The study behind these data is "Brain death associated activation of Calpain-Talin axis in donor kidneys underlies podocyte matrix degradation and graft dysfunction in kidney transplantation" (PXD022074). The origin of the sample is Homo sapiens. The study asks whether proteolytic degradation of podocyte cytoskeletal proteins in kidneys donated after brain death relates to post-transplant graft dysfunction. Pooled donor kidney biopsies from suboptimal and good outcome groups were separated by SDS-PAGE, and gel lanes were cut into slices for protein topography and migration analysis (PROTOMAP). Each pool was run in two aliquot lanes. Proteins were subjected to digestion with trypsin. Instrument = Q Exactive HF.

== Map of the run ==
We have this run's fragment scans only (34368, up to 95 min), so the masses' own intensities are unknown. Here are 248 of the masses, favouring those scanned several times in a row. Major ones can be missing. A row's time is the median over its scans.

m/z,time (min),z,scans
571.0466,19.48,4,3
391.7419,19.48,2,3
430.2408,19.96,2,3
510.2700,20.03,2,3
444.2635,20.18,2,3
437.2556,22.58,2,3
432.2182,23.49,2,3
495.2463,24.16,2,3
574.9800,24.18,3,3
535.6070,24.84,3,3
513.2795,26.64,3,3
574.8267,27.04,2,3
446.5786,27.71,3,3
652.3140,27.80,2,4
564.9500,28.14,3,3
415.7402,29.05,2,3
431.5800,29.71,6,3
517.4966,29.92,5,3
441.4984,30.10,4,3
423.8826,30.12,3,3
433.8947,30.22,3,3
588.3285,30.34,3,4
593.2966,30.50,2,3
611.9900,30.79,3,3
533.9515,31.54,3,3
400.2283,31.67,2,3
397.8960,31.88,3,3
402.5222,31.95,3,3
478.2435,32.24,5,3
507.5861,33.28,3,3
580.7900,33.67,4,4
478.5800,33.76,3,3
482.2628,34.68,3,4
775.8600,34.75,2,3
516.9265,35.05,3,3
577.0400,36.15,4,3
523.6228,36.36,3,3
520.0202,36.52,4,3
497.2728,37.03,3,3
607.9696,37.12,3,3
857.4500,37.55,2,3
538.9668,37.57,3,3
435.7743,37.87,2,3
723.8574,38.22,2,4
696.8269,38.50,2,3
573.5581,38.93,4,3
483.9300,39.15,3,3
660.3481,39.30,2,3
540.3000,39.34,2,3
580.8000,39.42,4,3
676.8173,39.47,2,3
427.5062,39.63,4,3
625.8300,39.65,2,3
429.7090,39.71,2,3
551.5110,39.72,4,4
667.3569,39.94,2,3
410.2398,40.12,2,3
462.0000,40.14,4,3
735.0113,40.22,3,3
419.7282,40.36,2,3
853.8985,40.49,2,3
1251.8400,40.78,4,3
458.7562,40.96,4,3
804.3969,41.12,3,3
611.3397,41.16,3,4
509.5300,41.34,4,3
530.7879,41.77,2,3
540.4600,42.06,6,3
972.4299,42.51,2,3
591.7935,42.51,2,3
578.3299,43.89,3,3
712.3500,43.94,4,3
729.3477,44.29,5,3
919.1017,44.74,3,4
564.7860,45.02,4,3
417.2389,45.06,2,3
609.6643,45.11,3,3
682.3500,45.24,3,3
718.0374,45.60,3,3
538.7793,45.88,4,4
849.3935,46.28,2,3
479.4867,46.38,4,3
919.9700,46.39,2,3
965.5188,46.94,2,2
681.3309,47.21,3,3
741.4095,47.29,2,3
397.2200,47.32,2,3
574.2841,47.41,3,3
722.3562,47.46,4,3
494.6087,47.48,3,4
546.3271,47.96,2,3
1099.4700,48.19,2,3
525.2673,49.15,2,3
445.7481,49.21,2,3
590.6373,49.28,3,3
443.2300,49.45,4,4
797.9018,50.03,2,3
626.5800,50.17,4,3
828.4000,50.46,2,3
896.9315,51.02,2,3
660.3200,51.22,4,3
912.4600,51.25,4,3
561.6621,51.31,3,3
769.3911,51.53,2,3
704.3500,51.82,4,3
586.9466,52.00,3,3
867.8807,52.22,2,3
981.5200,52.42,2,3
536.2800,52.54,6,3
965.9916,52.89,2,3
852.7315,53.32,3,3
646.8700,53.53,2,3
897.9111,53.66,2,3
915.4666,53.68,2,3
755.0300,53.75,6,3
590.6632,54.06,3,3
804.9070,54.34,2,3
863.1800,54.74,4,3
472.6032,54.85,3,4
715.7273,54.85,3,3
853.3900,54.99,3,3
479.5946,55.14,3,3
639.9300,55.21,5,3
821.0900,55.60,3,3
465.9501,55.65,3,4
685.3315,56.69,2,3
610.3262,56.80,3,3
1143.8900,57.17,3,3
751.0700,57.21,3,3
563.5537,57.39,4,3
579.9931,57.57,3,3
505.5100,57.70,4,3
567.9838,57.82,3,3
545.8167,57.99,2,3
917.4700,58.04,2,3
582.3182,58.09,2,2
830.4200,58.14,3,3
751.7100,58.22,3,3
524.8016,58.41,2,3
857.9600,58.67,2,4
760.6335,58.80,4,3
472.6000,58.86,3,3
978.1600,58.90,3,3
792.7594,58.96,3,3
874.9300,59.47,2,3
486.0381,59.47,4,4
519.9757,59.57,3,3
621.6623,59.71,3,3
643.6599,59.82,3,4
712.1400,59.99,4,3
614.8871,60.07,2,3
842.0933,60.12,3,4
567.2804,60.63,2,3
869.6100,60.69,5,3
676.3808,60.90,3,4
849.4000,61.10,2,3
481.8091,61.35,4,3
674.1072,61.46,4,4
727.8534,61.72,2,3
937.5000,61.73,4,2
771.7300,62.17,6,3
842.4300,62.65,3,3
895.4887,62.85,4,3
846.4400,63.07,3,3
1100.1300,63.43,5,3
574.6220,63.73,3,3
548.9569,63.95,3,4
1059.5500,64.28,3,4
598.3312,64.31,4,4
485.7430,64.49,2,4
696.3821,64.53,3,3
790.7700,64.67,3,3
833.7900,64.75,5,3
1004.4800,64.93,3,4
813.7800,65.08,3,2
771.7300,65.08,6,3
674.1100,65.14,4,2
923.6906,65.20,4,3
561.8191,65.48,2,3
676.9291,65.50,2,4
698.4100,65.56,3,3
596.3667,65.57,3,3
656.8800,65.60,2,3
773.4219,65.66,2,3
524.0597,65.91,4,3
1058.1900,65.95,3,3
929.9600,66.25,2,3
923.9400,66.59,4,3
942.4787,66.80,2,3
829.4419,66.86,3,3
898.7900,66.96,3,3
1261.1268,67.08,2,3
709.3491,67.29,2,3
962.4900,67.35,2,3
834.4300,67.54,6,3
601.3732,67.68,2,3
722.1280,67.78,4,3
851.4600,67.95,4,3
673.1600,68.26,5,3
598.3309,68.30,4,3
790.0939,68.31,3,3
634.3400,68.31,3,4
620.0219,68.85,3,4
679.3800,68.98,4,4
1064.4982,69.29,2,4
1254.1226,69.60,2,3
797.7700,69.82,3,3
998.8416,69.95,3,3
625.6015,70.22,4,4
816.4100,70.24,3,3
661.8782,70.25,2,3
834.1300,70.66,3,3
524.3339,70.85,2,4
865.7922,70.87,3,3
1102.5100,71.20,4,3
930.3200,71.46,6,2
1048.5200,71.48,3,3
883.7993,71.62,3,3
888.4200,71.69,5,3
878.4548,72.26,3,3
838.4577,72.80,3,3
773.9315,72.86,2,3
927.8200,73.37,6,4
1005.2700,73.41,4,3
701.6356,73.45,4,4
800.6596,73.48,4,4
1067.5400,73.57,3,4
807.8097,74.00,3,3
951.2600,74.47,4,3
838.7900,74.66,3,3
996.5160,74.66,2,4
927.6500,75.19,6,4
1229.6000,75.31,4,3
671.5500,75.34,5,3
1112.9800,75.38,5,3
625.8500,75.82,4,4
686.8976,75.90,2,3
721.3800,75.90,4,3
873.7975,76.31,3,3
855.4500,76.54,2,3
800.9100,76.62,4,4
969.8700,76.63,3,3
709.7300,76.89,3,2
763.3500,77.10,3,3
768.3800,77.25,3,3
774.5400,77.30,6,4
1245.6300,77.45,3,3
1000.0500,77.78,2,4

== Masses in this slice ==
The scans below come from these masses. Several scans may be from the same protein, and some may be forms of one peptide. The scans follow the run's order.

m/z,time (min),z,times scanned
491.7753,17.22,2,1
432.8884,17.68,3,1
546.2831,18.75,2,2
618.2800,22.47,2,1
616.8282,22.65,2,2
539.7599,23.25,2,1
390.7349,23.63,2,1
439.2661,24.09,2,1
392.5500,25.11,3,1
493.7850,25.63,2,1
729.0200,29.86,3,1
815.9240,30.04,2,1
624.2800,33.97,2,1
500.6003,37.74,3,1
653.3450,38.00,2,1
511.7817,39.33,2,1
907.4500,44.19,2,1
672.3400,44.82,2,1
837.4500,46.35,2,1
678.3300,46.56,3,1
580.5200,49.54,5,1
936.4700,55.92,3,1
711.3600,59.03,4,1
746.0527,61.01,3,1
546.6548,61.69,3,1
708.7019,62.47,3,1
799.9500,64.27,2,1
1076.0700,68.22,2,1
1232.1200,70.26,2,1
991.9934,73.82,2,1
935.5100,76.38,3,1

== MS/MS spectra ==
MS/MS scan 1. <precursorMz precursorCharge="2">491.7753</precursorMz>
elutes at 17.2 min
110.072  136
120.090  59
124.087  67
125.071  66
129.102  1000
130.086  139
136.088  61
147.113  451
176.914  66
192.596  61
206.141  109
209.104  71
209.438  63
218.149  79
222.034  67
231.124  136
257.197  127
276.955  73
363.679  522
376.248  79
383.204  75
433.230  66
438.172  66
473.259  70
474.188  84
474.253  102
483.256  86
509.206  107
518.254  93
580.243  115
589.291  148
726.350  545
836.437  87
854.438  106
Plausible peptides:
- KKHADNAAK (prob. 0.99)
From: Arf-GAP with SH3 domain, ANK repeat and PH domain-containing protein 2 (ASAP2, O43150)
Explained peaks: [(110.072, "H immonium"), (129.102, "y1-H2O"), (130.086, "y1-NH3"), (147.113, "y1"), (209.104, "HA internal"), (218.149, "y2"), (257.197, "b2"), (363.679, "y7^2+"), (376.248, "b3-H2O"), (383.204, "b7^2+"), (438.172, "HADN internal"), (483.256, "precursor-NH3^2+"), (518.254, "y5"), (589.291, "y6"), (726.350, "y7"), (836.437, "b8"), (854.438, "y8")]

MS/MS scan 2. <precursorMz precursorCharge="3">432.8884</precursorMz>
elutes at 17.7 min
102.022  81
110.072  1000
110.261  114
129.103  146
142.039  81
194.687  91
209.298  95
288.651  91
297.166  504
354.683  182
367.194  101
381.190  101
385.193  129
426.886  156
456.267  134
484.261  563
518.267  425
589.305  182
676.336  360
Plausible peptides:
- NRNVHSAGAAGSR (prob. 0.90)
From: Isoform 2 of Inter-alpha-trypsin inhibitor heavy chain H4 (ITIH4, Q14624-2) (or a close relative)
Explained peaks: [(110.072, "H immonium"), (354.683, "b6^2+"), (381.190, "b7-H2O^2+"), (385.193, "b3"), (426.886, "precursor-H2O^3+"), (456.267, "a4"), (484.261, "b4"), (518.267, "y6"), (589.305, "y7"), (676.336, "y8")]

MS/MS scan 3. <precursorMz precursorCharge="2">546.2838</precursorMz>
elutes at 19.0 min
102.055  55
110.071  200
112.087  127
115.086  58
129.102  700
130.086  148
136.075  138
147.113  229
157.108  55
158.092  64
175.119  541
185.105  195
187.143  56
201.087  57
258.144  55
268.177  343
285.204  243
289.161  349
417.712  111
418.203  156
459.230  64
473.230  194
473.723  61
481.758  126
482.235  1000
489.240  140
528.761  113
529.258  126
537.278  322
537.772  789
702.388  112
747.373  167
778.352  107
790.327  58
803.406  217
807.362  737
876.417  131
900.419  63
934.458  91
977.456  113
Plausible peptides:
- KRPYEENR (prob. 0.99)
From: Heterogeneous nuclear ribonucleoprotein U-like protein 1 (HNRNPUL1, Q9BUJ2)
Explained peaks: [(102.055, "E immonium"), (112.087, "R-NH3 immonium"), (136.075, "Y immonium"), (157.108, "y1-H2O"), (158.092, "y1-NH3"), (175.119, "y1"), (268.177, "b2-NH3"), (285.204, "b2"), (289.161, "y2"), (418.203, "y3"), (459.230, "b7^2+"), (473.230, "y7-H2O^2+"), (473.723, "y7-NH3^2+"), (482.235, "y7^2+"), (537.278, "precursor-H2O^2+"), (537.772, "precursor-NH3^2+"), (790.327, "y6-NH3"), (803.406, "b6"), (807.362, "y6"), (900.419, "b7-NH3")]

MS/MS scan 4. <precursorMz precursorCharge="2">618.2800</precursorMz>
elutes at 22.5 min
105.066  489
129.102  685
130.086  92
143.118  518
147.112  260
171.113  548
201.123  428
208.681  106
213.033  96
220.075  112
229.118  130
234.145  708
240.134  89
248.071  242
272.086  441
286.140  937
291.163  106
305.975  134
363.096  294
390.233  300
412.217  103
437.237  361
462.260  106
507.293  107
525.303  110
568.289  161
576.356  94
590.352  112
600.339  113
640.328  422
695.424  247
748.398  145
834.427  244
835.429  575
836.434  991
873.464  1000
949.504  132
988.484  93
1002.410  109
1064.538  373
Plausible peptides:
- SC[Carbamidomethyl]DPGEKLDSK (prob. 0.99)
From: Phosphatidylinositol 4,5-bisphosphate 3-kinase catalytic subunit beta isoform (PIK3CB, P42338)
Explained peaks: [(129.102, "y1-H2O"), (130.086, "y1-NH3"), (147.112, "y1"), (220.075, "a2"), (234.145, "y2"), (248.071, "b2"), (363.096, "b3"), (412.217, "PGEK internal"), (437.237, "y8^2+"), (462.260, "y4"), (525.303, "PGEKL internal"), (590.352, "y5"), (640.328, "PGEKLD internal"), (873.464, "y8"), (988.484, "y9"), (1002.410, "b9")]

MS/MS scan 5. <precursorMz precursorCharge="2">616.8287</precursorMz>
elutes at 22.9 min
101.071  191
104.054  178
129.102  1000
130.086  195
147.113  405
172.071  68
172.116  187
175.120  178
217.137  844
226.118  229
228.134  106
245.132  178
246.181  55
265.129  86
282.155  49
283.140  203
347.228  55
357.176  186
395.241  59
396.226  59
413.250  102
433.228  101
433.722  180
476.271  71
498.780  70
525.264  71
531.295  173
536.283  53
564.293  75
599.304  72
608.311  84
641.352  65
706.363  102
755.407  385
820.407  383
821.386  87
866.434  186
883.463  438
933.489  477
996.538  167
Plausible peptides:
- GNKLNTEETVK (prob. 0.99)
From: Phosphatidylinositol 4,5-bisphosphate 3-kinase catalytic subunit beta isoform (PIK3CB, P42338)
Explained peaks: [(129.102, "y1-H2O"), (130.086, "y1-NH3"), (147.113, "y1"), (172.071, "b2"), (246.181, "y2"), (282.155, "b3-H2O"), (283.140, "b3-NH3"), (347.228, "y3"), (395.241, "b4-H2O"), (396.226, "b4-NH3"), (413.250, "b4"), (476.271, "y4"), (531.295, "y9^2+"), (608.311, "precursor-NH3^2+"), (706.363, "y6"), (820.407, "y7"), (933.489, "y8")]

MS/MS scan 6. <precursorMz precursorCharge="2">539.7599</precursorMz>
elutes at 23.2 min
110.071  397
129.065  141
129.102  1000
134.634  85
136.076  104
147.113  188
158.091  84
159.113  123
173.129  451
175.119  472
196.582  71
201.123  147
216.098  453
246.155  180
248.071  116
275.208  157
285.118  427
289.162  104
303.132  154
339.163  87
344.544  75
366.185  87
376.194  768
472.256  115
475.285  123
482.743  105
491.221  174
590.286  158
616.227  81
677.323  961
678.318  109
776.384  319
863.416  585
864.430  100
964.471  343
Plausible peptides:
- TNSVSVDGGSR (prob. 0.99)
From: Arf-GAP with SH3 domain, ANK repeat and PH domain-containing protein 2 (ASAP2, O43150)
Explained peaks: [(158.091, "y1-NH3"), (175.119, "y1"), (216.098, "b2"), (285.118, "b3-H2O"), (303.132, "b3"), (339.163, "y7^2+"), (376.194, "y4"), (491.221, "y5"), (590.286, "y6"), (677.323, "y7"), (776.384, "y8"), (863.416, "y9")]

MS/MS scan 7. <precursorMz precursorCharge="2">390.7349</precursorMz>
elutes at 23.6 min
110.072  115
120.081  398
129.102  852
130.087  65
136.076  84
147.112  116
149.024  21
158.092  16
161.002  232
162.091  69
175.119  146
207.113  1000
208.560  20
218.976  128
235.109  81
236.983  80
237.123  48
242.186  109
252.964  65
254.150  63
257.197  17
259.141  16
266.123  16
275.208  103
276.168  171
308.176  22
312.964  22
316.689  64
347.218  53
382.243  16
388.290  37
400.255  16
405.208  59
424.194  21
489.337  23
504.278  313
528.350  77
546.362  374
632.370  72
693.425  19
Plausible peptides:
- SFGTLKK (prob. 0.99)
From: Glutamate carboxypeptidase 2 (FOLH1, Q04609) (or a close relative)
Explained peaks: [(120.081, "F immonium"), (129.102, "y1-H2O"), (130.087, "y1-NH3"), (147.112, "y1"), (207.113, "a2"), (235.109, "b2"), (242.186, "LK internal"), (257.197, "y2-H2O"), (275.208, "y2"), (347.218, "y6^2+"), (388.290, "y3"), (400.255, "GTLK internal"), (489.337, "y4"), (528.350, "y5-H2O"), (546.362, "y5"), (693.425, "y6")]

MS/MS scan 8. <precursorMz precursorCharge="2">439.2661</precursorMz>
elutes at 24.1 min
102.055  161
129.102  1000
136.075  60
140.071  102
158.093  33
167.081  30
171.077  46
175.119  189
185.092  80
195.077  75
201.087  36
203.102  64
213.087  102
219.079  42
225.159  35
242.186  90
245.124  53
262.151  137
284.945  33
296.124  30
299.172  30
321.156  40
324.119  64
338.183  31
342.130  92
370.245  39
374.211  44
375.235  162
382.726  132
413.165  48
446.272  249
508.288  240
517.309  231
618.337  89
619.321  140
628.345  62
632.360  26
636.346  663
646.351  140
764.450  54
Plausible peptides:
- LKQGLYR (prob. 0.99)
From: ATP-citrate synthase (ACLY, P53396)
Explained peaks: [(136.075, "Y immonium"), (158.093, "y1-NH3"), (175.119, "y1"), (225.159, "b2-NH3"), (242.186, "b2"), (299.172, "QGL internal"), (321.156, "y2-NH3"), (338.183, "y2"), (370.245, "b3"), (374.211, "y6-NH3^2+"), (382.726, "y6^2+"), (508.288, "y4"), (619.321, "y5-NH3"), (636.346, "y5"), (764.450, "y6")]
Another precursor seems to contribute: ETEAALSR, charge 2, m/z 438.72; its peaks: y2 262.151, y3 375.235, y4 446.272, y5 517.309, y6 646.351

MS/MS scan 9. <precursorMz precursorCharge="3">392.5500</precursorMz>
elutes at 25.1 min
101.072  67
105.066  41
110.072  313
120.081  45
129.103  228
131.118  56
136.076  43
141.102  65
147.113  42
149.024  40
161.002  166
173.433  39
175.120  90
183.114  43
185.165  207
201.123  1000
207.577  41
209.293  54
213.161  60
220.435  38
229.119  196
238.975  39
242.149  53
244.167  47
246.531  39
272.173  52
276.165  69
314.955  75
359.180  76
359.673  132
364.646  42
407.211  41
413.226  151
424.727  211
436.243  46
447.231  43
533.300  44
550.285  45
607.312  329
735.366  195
Plausible peptides:
- DLVLQGHHTR (prob. 0.90)
From: L-fucose kinase (FCSK, Q8N0W3)
Explained peaks: [(101.072, "Q immonium"), (110.072, "H immonium"), (175.120, "y1"), (185.165, "LV-CO internal"), (201.123, "a2"), (213.161, "LV internal"), (229.119, "b2"), (242.149, "LQ internal"), (276.165, "y2"), (359.180, "y6-H2O^2+"), (359.673, "y6-NH3^2+"), (413.226, "y3"), (424.727, "y7^2+"), (550.285, "y4"), (607.312, "y5"), (735.366, "y6")]

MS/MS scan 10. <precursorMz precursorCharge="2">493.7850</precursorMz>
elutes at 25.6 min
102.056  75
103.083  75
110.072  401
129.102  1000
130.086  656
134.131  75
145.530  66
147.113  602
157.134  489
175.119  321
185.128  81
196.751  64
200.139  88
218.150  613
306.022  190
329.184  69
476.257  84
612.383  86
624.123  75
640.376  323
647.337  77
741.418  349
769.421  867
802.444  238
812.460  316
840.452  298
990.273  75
Plausible peptides:
- ALGRLEEAK (prob. 0.98)
From: UDP-N-acetylglucosamine--peptide N-acetylglucosaminyltransferase 110 kDa subunit (OGT, O15294)
Explained peaks: [(102.056, "E immonium"), (129.102, "y1-H2O"), (130.086, "y1-NH3"), (147.113, "y1"), (157.134, "a2"), (185.128, "b2"), (200.139, "y2-H2O"), (218.150, "y2"), (329.184, "y3-H2O"), (612.383, "a6"), (640.376, "b6"), (769.421, "b7"), (802.444, "y7"), (812.460, "a8"), (840.452, "b8")]

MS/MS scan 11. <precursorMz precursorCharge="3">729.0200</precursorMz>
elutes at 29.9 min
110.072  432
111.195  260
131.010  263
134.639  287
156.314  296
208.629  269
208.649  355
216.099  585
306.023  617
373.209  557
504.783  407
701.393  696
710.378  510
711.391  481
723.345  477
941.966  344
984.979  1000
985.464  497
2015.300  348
Plausible peptides: unassigned

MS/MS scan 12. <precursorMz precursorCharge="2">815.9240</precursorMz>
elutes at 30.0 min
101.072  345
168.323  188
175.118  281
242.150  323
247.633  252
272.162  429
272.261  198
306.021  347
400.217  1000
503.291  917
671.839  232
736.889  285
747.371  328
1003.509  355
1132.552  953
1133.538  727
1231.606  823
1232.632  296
Plausible peptides:
- SALQVEQKEDSQIR (prob. 0.99)
From: Arf-GAP with SH3 domain, ANK repeat and PH domain-containing protein 2 (ASAP2, O43150)
Explained peaks: [(101.072, "Q immonium"), (175.118, "y1"), (242.150, "LQ internal"), (272.162, "b3"), (400.217, "b4"), (503.291, "y4"), (671.839, "y11-NH3^2+"), (736.889, "y12^2+"), (747.371, "y6"), (1003.509, "y8"), (1132.552, "y9"), (1231.606, "y10")]

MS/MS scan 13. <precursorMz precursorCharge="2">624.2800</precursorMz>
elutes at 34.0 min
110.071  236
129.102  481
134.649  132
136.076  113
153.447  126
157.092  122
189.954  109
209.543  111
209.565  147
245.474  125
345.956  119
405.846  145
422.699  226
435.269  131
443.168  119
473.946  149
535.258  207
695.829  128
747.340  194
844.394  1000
Plausible peptides:
- MGGSAPPDSSWR (prob. 0.90)
From: Glutamate carboxypeptidase 2 (FOLH1, Q04609) (or a close relative)
Explained peaks: [(422.699, "y7^2+"), (535.258, "y4"), (747.340, "y6"), (844.394, "y7")]

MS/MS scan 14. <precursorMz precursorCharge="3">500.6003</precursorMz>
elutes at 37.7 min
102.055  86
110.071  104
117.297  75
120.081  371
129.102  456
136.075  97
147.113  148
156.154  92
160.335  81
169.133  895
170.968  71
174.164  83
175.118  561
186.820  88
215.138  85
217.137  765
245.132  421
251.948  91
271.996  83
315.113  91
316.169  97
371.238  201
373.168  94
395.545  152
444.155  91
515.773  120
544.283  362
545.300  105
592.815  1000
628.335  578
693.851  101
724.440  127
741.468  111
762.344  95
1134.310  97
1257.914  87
Plausible peptides:
- LMAPGC[Carbamidomethyl]EPLTVRR (prob. 0.99)
From: L-fucose kinase (FCSK, Q8N0W3)
Explained peaks: [(102.055, "E immonium"), (175.118, "y1"), (215.138, "LT internal"), (217.137, "a2"), (245.132, "b2"), (315.113, "PGC[Carbamidomethyl] internal"), (316.169, "b3"), (371.238, "y6^2+"), (395.545, "y10^3+"), (444.155, "PGC[Carbamidomethyl]E internal"), (515.773, "y8^2+"), (544.283, "y9^2+"), (592.815, "y10^2+"), (628.335, "y11^2+"), (693.851, "y12^2+"), (724.440, "y6-NH3"), (741.468, "y6")]

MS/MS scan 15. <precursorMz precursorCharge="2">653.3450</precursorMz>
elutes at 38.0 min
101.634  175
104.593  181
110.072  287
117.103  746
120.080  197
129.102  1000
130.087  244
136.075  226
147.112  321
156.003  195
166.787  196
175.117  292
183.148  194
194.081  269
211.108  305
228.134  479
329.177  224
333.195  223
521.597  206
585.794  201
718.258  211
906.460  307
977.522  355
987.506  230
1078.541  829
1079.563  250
Plausible peptides:
- VQTASSANTLWK (prob. 0.90)
From: Arf-GAP with SH3 domain, ANK repeat and PH domain-containing protein 2 (ASAP2, O43150)
Explained peaks: [(129.102, "y1-H2O"), (130.087, "y1-NH3"), (147.112, "y1"), (211.108, "b2-NH3"), (228.134, "b2"), (329.177, "b3"), (333.195, "y2"), (906.460, "y8"), (977.522, "y9"), (1078.541, "y10")]

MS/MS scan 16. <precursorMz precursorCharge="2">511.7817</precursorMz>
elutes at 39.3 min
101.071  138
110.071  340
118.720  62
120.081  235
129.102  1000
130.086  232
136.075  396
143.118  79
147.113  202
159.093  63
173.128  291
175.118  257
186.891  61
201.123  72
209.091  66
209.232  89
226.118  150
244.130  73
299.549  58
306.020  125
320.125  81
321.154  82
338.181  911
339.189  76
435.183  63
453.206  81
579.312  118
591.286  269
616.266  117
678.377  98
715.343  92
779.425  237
Plausible peptides: unidentified

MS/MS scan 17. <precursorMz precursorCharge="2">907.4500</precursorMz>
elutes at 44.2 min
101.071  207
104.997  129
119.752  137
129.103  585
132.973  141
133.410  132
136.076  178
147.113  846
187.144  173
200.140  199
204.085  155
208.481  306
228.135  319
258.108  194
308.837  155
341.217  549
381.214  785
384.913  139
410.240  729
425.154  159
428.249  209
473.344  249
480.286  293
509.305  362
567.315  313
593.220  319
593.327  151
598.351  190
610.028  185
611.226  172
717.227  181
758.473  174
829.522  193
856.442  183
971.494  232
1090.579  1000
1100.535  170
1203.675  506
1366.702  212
Plausible peptides:
- SDSGTYIC[Carbamidomethyl]TAGIDKVVK (prob. 0.90)
From: Platelet endothelial cell adhesion molecule (PECAM1, P16284)
Explained peaks: [(129.103, "y1-H2O"), (136.076, "Y immonium"), (147.113, "y1"), (473.344, "y4"), (593.220, "b6-H2O"), (593.327, "y11-H2O^2+"), (611.226, "b6"), (758.473, "y7"), (829.522, "y8"), (1090.579, "y10"), (1203.675, "y11")]

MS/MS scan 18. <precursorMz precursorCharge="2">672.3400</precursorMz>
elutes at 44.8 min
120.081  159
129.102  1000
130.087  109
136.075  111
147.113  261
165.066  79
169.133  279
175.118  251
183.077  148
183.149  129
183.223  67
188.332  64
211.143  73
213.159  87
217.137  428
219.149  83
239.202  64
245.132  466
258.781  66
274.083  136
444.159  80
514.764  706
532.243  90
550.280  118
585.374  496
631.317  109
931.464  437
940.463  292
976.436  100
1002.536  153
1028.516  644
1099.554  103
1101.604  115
Against scan 14, the neutral mass is about 156.11 Da lighter. The peaks in common include scan 14's b2 and y1. Moved by the same mass, divided by the ion's charge: scan 14's y10^2+ to 514.764 (y9^2+ here), y11^2+ to 550.280 (y10^2+ here).
Plausible peptides:
- LMAPGC[Carbamidomethyl]EPLTVR (prob. 0.90)
From: L-fucose kinase (FCSK, Q8N0W3)
Explained peaks: [(175.118, "y1"), (183.149, "PL-CO internal"), (211.143, "PL internal"), (217.137, "a2"), (245.132, "b2"), (514.764, "y9^2+"), (550.280, "y10^2+"), (585.374, "y5"), (931.464, "y8"), (1028.516, "y9"), (1099.554, "y10")]

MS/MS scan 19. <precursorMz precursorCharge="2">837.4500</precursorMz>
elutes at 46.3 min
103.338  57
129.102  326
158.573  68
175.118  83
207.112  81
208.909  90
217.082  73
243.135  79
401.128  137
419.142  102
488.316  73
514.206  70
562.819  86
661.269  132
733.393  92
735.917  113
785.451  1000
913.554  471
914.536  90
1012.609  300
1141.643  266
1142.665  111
Plausible peptides:
- SDSELEVKPAESLLR at M+1 (prob. 0.99)
From: Phosphatidate phosphatase LPIN2 (LPIN2, Q92539)
Explained peaks: [(175.118, "y1"), (217.082, "SE internal"), (243.135, "EL internal"), (401.128, "b4-H2O"), (419.142, "b4"), (488.316, "y4"), (514.206, "b5-H2O"), (562.819, "y10-NH3^2+"), (661.269, "b6"), (735.917, "y13^2+"), (785.451, "y7"), (913.554, "y8"), (1012.609, "y9"), (1141.643, "y10")]

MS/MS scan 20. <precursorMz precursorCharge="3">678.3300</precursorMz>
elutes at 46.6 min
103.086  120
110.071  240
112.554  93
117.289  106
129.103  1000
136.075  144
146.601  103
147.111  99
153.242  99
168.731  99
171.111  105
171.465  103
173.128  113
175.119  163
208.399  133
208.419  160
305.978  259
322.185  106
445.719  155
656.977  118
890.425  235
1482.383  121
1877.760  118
Plausible peptides:
- GLHEFDSLKDPEVNEFR at M+1 (prob. 0.90)
From: Phosphatidylinositol 4,5-bisphosphate 3-kinase catalytic subunit beta isoform (PIK3CB, P42338)
Explained peaks: [(110.071, "H immonium"), (171.111, "b2"), (175.119, "y1"), (322.185, "y2"), (445.719, "y7^2+"), (890.425, "y7")]

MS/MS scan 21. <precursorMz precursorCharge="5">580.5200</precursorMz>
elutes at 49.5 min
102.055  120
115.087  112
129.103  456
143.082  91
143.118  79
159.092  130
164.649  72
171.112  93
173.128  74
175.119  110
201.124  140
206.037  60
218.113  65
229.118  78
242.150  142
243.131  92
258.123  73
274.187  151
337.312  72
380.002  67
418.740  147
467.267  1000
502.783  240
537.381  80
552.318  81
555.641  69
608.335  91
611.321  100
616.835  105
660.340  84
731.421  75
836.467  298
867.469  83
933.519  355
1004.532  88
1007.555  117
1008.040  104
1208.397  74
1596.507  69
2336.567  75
Plausible peptides: unidentified

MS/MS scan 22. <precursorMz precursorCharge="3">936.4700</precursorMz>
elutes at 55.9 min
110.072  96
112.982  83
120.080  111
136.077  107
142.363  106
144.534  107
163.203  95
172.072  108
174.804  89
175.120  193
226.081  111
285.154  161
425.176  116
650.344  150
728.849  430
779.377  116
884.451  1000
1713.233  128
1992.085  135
Plausible peptides:
- GNILNLNGAGDPLTPGYPANEYAYRR at M+1 (prob. 0.40)
- GNILNLN[Deamidated]GAGDPLTPGYPANEYAYRR (prob. 0.15)
From: Glutamate carboxypeptidase 2 (FOLH1, Q04609), if the peptide is right
Explained peaks (first sequence): [(136.077, "Y immonium"), (172.072, "b2"), (175.120, "y1"), (285.154, "b3"), (728.849, "y12^2+"), (779.377, "y13^2+"), (884.451, "y15^2+")]

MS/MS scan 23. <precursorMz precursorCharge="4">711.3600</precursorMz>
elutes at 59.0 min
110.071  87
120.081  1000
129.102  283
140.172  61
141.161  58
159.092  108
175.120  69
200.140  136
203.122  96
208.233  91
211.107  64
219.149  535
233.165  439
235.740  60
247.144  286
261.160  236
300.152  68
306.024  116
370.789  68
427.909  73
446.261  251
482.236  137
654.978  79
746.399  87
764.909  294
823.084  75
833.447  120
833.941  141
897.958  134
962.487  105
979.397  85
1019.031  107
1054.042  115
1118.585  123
Plausible peptides:
- VFEMVEALQ[Deamidated]EHPRDPNQILIGYSR (prob. 0.55)
- VFEMVEALQEHPRDPNQILIGYSR at M+1 (prob. 0.30)
From: LLGL scribble cell polarity complex component 2 (LLGL2, Q6P1M3)
Explained peaks (first sequence): [(110.071, "H immonium"), (120.081, "F immonium"), (175.120, "y1"), (219.149, "a2"), (247.144, "b2"), (482.236, "y4"), (764.909, "y13^2+"), (823.084, "y21^3+"), (833.447, "y14^2+"), (833.941, "y14^2+ isotope"), (897.958, "y15^2+"), (962.487, "y16^2+"), (1019.031, "y17^2+")]

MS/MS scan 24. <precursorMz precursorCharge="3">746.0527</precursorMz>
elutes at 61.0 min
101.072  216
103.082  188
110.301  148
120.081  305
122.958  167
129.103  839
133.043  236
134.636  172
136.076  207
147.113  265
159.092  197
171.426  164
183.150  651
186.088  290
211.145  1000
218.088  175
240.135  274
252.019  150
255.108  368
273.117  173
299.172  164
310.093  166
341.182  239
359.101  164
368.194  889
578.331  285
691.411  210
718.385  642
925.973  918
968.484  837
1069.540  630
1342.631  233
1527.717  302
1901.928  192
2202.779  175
Plausible peptides:
- QGSLPLLGQC[Carbamidomethyl]LTSYWEQKK (prob. 0.99)
From: L-fucose kinase (FCSK, Q8N0W3)
Explained peaks: [(101.072, "a1"), (129.103, "y1-H2O"), (133.043, "C(cam) immonium"), (136.076, "Y immonium"), (147.113, "y1"), (159.092, "W immonium"), (183.150, "LP-CO internal"), (186.088, "b2"), (211.145, "LP internal"), (255.108, "b3-H2O"), (273.117, "b3"), (299.172, "LGQ internal"), (368.194, "b4-H2O"), (578.331, "b6-H2O"), (691.411, "b7-H2O"), (718.385, "y5"), (925.973, "y15^2+"), (968.484, "y7"), (1069.540, "y8"), (1342.631, "y10"), (1527.717, "y12")]

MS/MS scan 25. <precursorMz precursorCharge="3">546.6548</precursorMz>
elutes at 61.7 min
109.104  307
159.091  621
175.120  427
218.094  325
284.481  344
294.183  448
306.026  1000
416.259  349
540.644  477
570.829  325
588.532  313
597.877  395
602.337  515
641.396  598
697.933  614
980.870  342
Plausible peptides:
- QDLSLRPLIWAAVR (prob. 0.90)
From: L-fucose kinase (FCSK, Q8N0W3)
Explained peaks: [(159.091, "W immonium"), (175.120, "y1"), (416.259, "y4"), (540.644, "precursor-H2O^3+"), (597.877, "y10^2+"), (602.337, "y5"), (641.396, "y11^2+"), (697.933, "y12^2+")]

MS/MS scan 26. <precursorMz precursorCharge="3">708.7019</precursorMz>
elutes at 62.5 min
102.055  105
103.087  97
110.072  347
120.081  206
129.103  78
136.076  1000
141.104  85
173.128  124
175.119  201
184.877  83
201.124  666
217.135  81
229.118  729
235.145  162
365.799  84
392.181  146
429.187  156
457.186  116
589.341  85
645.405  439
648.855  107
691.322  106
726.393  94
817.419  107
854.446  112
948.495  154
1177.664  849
Plausible peptides:
- VEYVFGDHPLIQFQYIR (prob. 0.90)
From: Phosphatidylinositol 4,5-bisphosphate 3-kinase catalytic subunit beta isoform (PIK3CB, P42338)
Explained peaks: [(102.055, "E immonium"), (110.072, "H immonium"), (120.081, "F immonium"), (136.076, "Y immonium"), (175.119, "y1"), (201.124, "a2"), (229.118, "b2"), (392.181, "b3"), (457.186, "FGDH internal"), (589.341, "y9^2+"), (726.393, "y5"), (817.419, "y13^2+"), (854.446, "y6"), (948.495, "y15^2+"), (1177.664, "y9")]

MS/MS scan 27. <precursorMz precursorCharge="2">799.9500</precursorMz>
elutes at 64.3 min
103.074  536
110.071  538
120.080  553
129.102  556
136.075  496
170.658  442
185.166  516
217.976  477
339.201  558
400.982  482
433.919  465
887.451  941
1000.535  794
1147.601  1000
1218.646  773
Plausible peptides:
- IGPLAFLTASPEQVR (prob. 0.90)
From: F-box DNA helicase 1 (FBH1, Q8NFZ0)
Explained peaks: [(120.080, "F immonium"), (339.201, "GPLA internal"), (887.451, "y8"), (1000.535, "y9"), (1147.601, "y10"), (1218.646, "y11")]

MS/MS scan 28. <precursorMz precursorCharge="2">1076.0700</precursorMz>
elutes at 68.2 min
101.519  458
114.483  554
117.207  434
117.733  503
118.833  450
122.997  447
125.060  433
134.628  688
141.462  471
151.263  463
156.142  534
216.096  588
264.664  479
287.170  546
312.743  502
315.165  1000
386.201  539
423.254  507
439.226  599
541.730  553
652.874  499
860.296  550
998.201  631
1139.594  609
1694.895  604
Plausible peptides: no peptide assigned

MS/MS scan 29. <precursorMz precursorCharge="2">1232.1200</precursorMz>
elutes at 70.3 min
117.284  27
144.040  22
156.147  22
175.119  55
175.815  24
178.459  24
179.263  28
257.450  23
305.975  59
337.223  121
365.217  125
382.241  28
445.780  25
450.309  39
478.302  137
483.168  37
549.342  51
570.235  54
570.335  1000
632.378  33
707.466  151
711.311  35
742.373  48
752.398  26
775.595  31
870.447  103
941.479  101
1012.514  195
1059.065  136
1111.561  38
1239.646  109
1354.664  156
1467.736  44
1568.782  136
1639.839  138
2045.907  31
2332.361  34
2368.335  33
Plausible peptides:
- EGC[Carbamidomethyl]PGPLLATLDQVAAGAGDPGVAAR (prob. 0.99)
From: L-fucose kinase (FCSK, Q8N0W3)
Explained peaks: [(175.119, "y1"), (365.217, "PGPL internal"), (478.302, "PGPLL internal"), (483.168, "b5-H2O"), (549.342, "PGPLLA internal"), (570.335, "y6"), (711.311, "b7"), (742.373, "y8"), (870.447, "y10"), (941.479, "y11"), (1012.514, "y12"), (1059.065, "y23^2+"), (1239.646, "y14"), (1354.664, "y15"), (1467.736, "y16"), (1568.782, "y17"), (1639.839, "y18")]

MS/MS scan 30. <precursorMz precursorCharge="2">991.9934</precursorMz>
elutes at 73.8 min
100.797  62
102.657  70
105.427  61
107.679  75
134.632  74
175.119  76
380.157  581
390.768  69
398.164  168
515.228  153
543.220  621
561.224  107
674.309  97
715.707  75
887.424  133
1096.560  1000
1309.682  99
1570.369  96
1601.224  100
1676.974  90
Plausible peptides:
- [Gln->pyro-Glu]-QGAGTYLNVPWSEFFKR (prob. 0.90)
From: L-fucose kinase (FCSK, Q8N0W3)
Explained peaks: [(175.119, "y1"), (380.157, "b5-H2O"), (398.164, "b5"), (543.220, "b6-H2O"), (561.224, "b6"), (674.309, "b7"), (887.424, "b9"), (1096.560, "y8"), (1309.682, "y10")]

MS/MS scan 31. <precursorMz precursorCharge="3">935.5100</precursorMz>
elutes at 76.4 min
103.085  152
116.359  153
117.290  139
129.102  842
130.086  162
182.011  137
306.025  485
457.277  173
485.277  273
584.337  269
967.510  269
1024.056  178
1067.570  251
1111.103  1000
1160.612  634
Plausible peptides:
- AGKDLVSSLTSGLLTIGDRFGGALDAAAK (prob. 0.60)
From: ATP-citrate synthase (ACLY, P53396), if the peptide is right
Explained peaks: [(129.102, "y1-H2O"), (130.086, "y1-NH3"), (457.277, "a5"), (485.277, "b5"), (584.337, "b6"), (967.510, "y20^2+"), (1024.056, "y21^2+"), (1067.570, "y22^2+"), (1111.103, "y23^2+"), (1160.612, "y24^2+")]

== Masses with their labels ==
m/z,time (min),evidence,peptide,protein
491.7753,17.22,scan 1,KKHADNAAK,ASAP2
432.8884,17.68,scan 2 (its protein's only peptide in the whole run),NRNVHSAGAAGSR,ITIH4 (or a close relative) (rests on one peptide)
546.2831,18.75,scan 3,KRPYEENR,HNRNPUL1
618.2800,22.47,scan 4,SC[Carbamidomethyl]DPGEKLDSK,PIK3CB
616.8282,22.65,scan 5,GNKLNTEETVK,PIK3CB
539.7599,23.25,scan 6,TNSVSVDGGSR,ASAP2
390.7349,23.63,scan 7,SFGTLKK,FOLH1 (or a close relative)
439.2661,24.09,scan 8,LKQGLYR,ACLY
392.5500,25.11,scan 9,DLVLQGHHTR,FCSK
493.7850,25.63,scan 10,ALGRLEEAK,OGT
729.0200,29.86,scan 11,unknown,-
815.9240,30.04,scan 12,SALQVEQKEDSQIR,ASAP2
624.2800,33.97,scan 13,MGGSAPPDSSWR,FOLH1 (or a close relative)
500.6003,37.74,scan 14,LMAPGC[Carbamidomethyl]EPLTVRR,FCSK
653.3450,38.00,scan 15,VQTASSANTLWK,ASAP2
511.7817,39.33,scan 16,unknown,-
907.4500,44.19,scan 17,SDSGTYIC[Carbamidomethyl]TAGIDKVVK,PECAM1
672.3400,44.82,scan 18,LMAPGC[Carbamidomethyl]EPLTVR,FCSK
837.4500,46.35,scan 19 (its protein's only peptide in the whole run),SDSELEVKPAESLLR at M+1,LPIN2 (rests on one peptide)
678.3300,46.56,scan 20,GLHEFDSLKDPEVNEFR at M+1,PIK3CB
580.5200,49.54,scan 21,unknown,-
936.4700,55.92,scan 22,GNILNLNGAGDPLTPGYPANEYAYRR at M+1 (only a guess),"FOLH1, if the peptide is right"
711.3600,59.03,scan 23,VFEMVEALQ[Deamidated]EHPRDPNQILIGYSR (uncertain),LLGL2
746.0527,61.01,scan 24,QGSLPLLGQC[Carbamidomethyl]LTSYWEQKK,FCSK
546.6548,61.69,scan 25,QDLSLRPLIWAAVR,FCSK
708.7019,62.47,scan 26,VEYVFGDHPLIQFQYIR,PIK3CB
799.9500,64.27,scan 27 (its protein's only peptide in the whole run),IGPLAFLTASPEQVR,FBH1 (rests on one peptide)
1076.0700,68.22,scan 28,unknown,-
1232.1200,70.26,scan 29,EGC[Carbamidomethyl]PGPLLATLDQVAAGAGDPGVAAR,FCSK
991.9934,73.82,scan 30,[Gln->pyro-Glu]-QGAGTYLNVPWSEFFKR,FCSK
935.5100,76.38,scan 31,AGKDLVSSLTSGLLTIGDRFGGALDAAAK (uncertain),"ACLY, if the peptide is right"

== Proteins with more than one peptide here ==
- Scans 1, 6, 12 and 15: 4 peptides of Arf-GAP with SH3 domain, ANK repeat and PH domain-containing protein 2 (ASAP2, O43150). These scans cover residues 275-288, 538-546 and 795-817 of its 1006 residues.
- Scans 4, 5, 20 and 26: 4 peptides of Phosphatidylinositol 4,5-bisphosphate 3-kinase catalytic subunit beta isoform (PIK3CB, P42338). These scans cover residues 115-125, 133-149, 254-270 and 340-350 of its 1070 residues.
- Scans 7 and 13: 2 peptides of Glutamate carboxypeptidase 2 (FOLH1, Q04609). These scans cover residues 309-320 and 401-407 of its 750 residues. Each could also come from a close relative. Scan 22 may belong here too.
- Scans 9, 14, 18, 24, 25, 29 and 30: 7 peptides of L-fucose kinase (FCSK, Q8N0W3). These scans cover residues 419-428, 449-465, 566-605 and 976-1007 of its 1084 residues.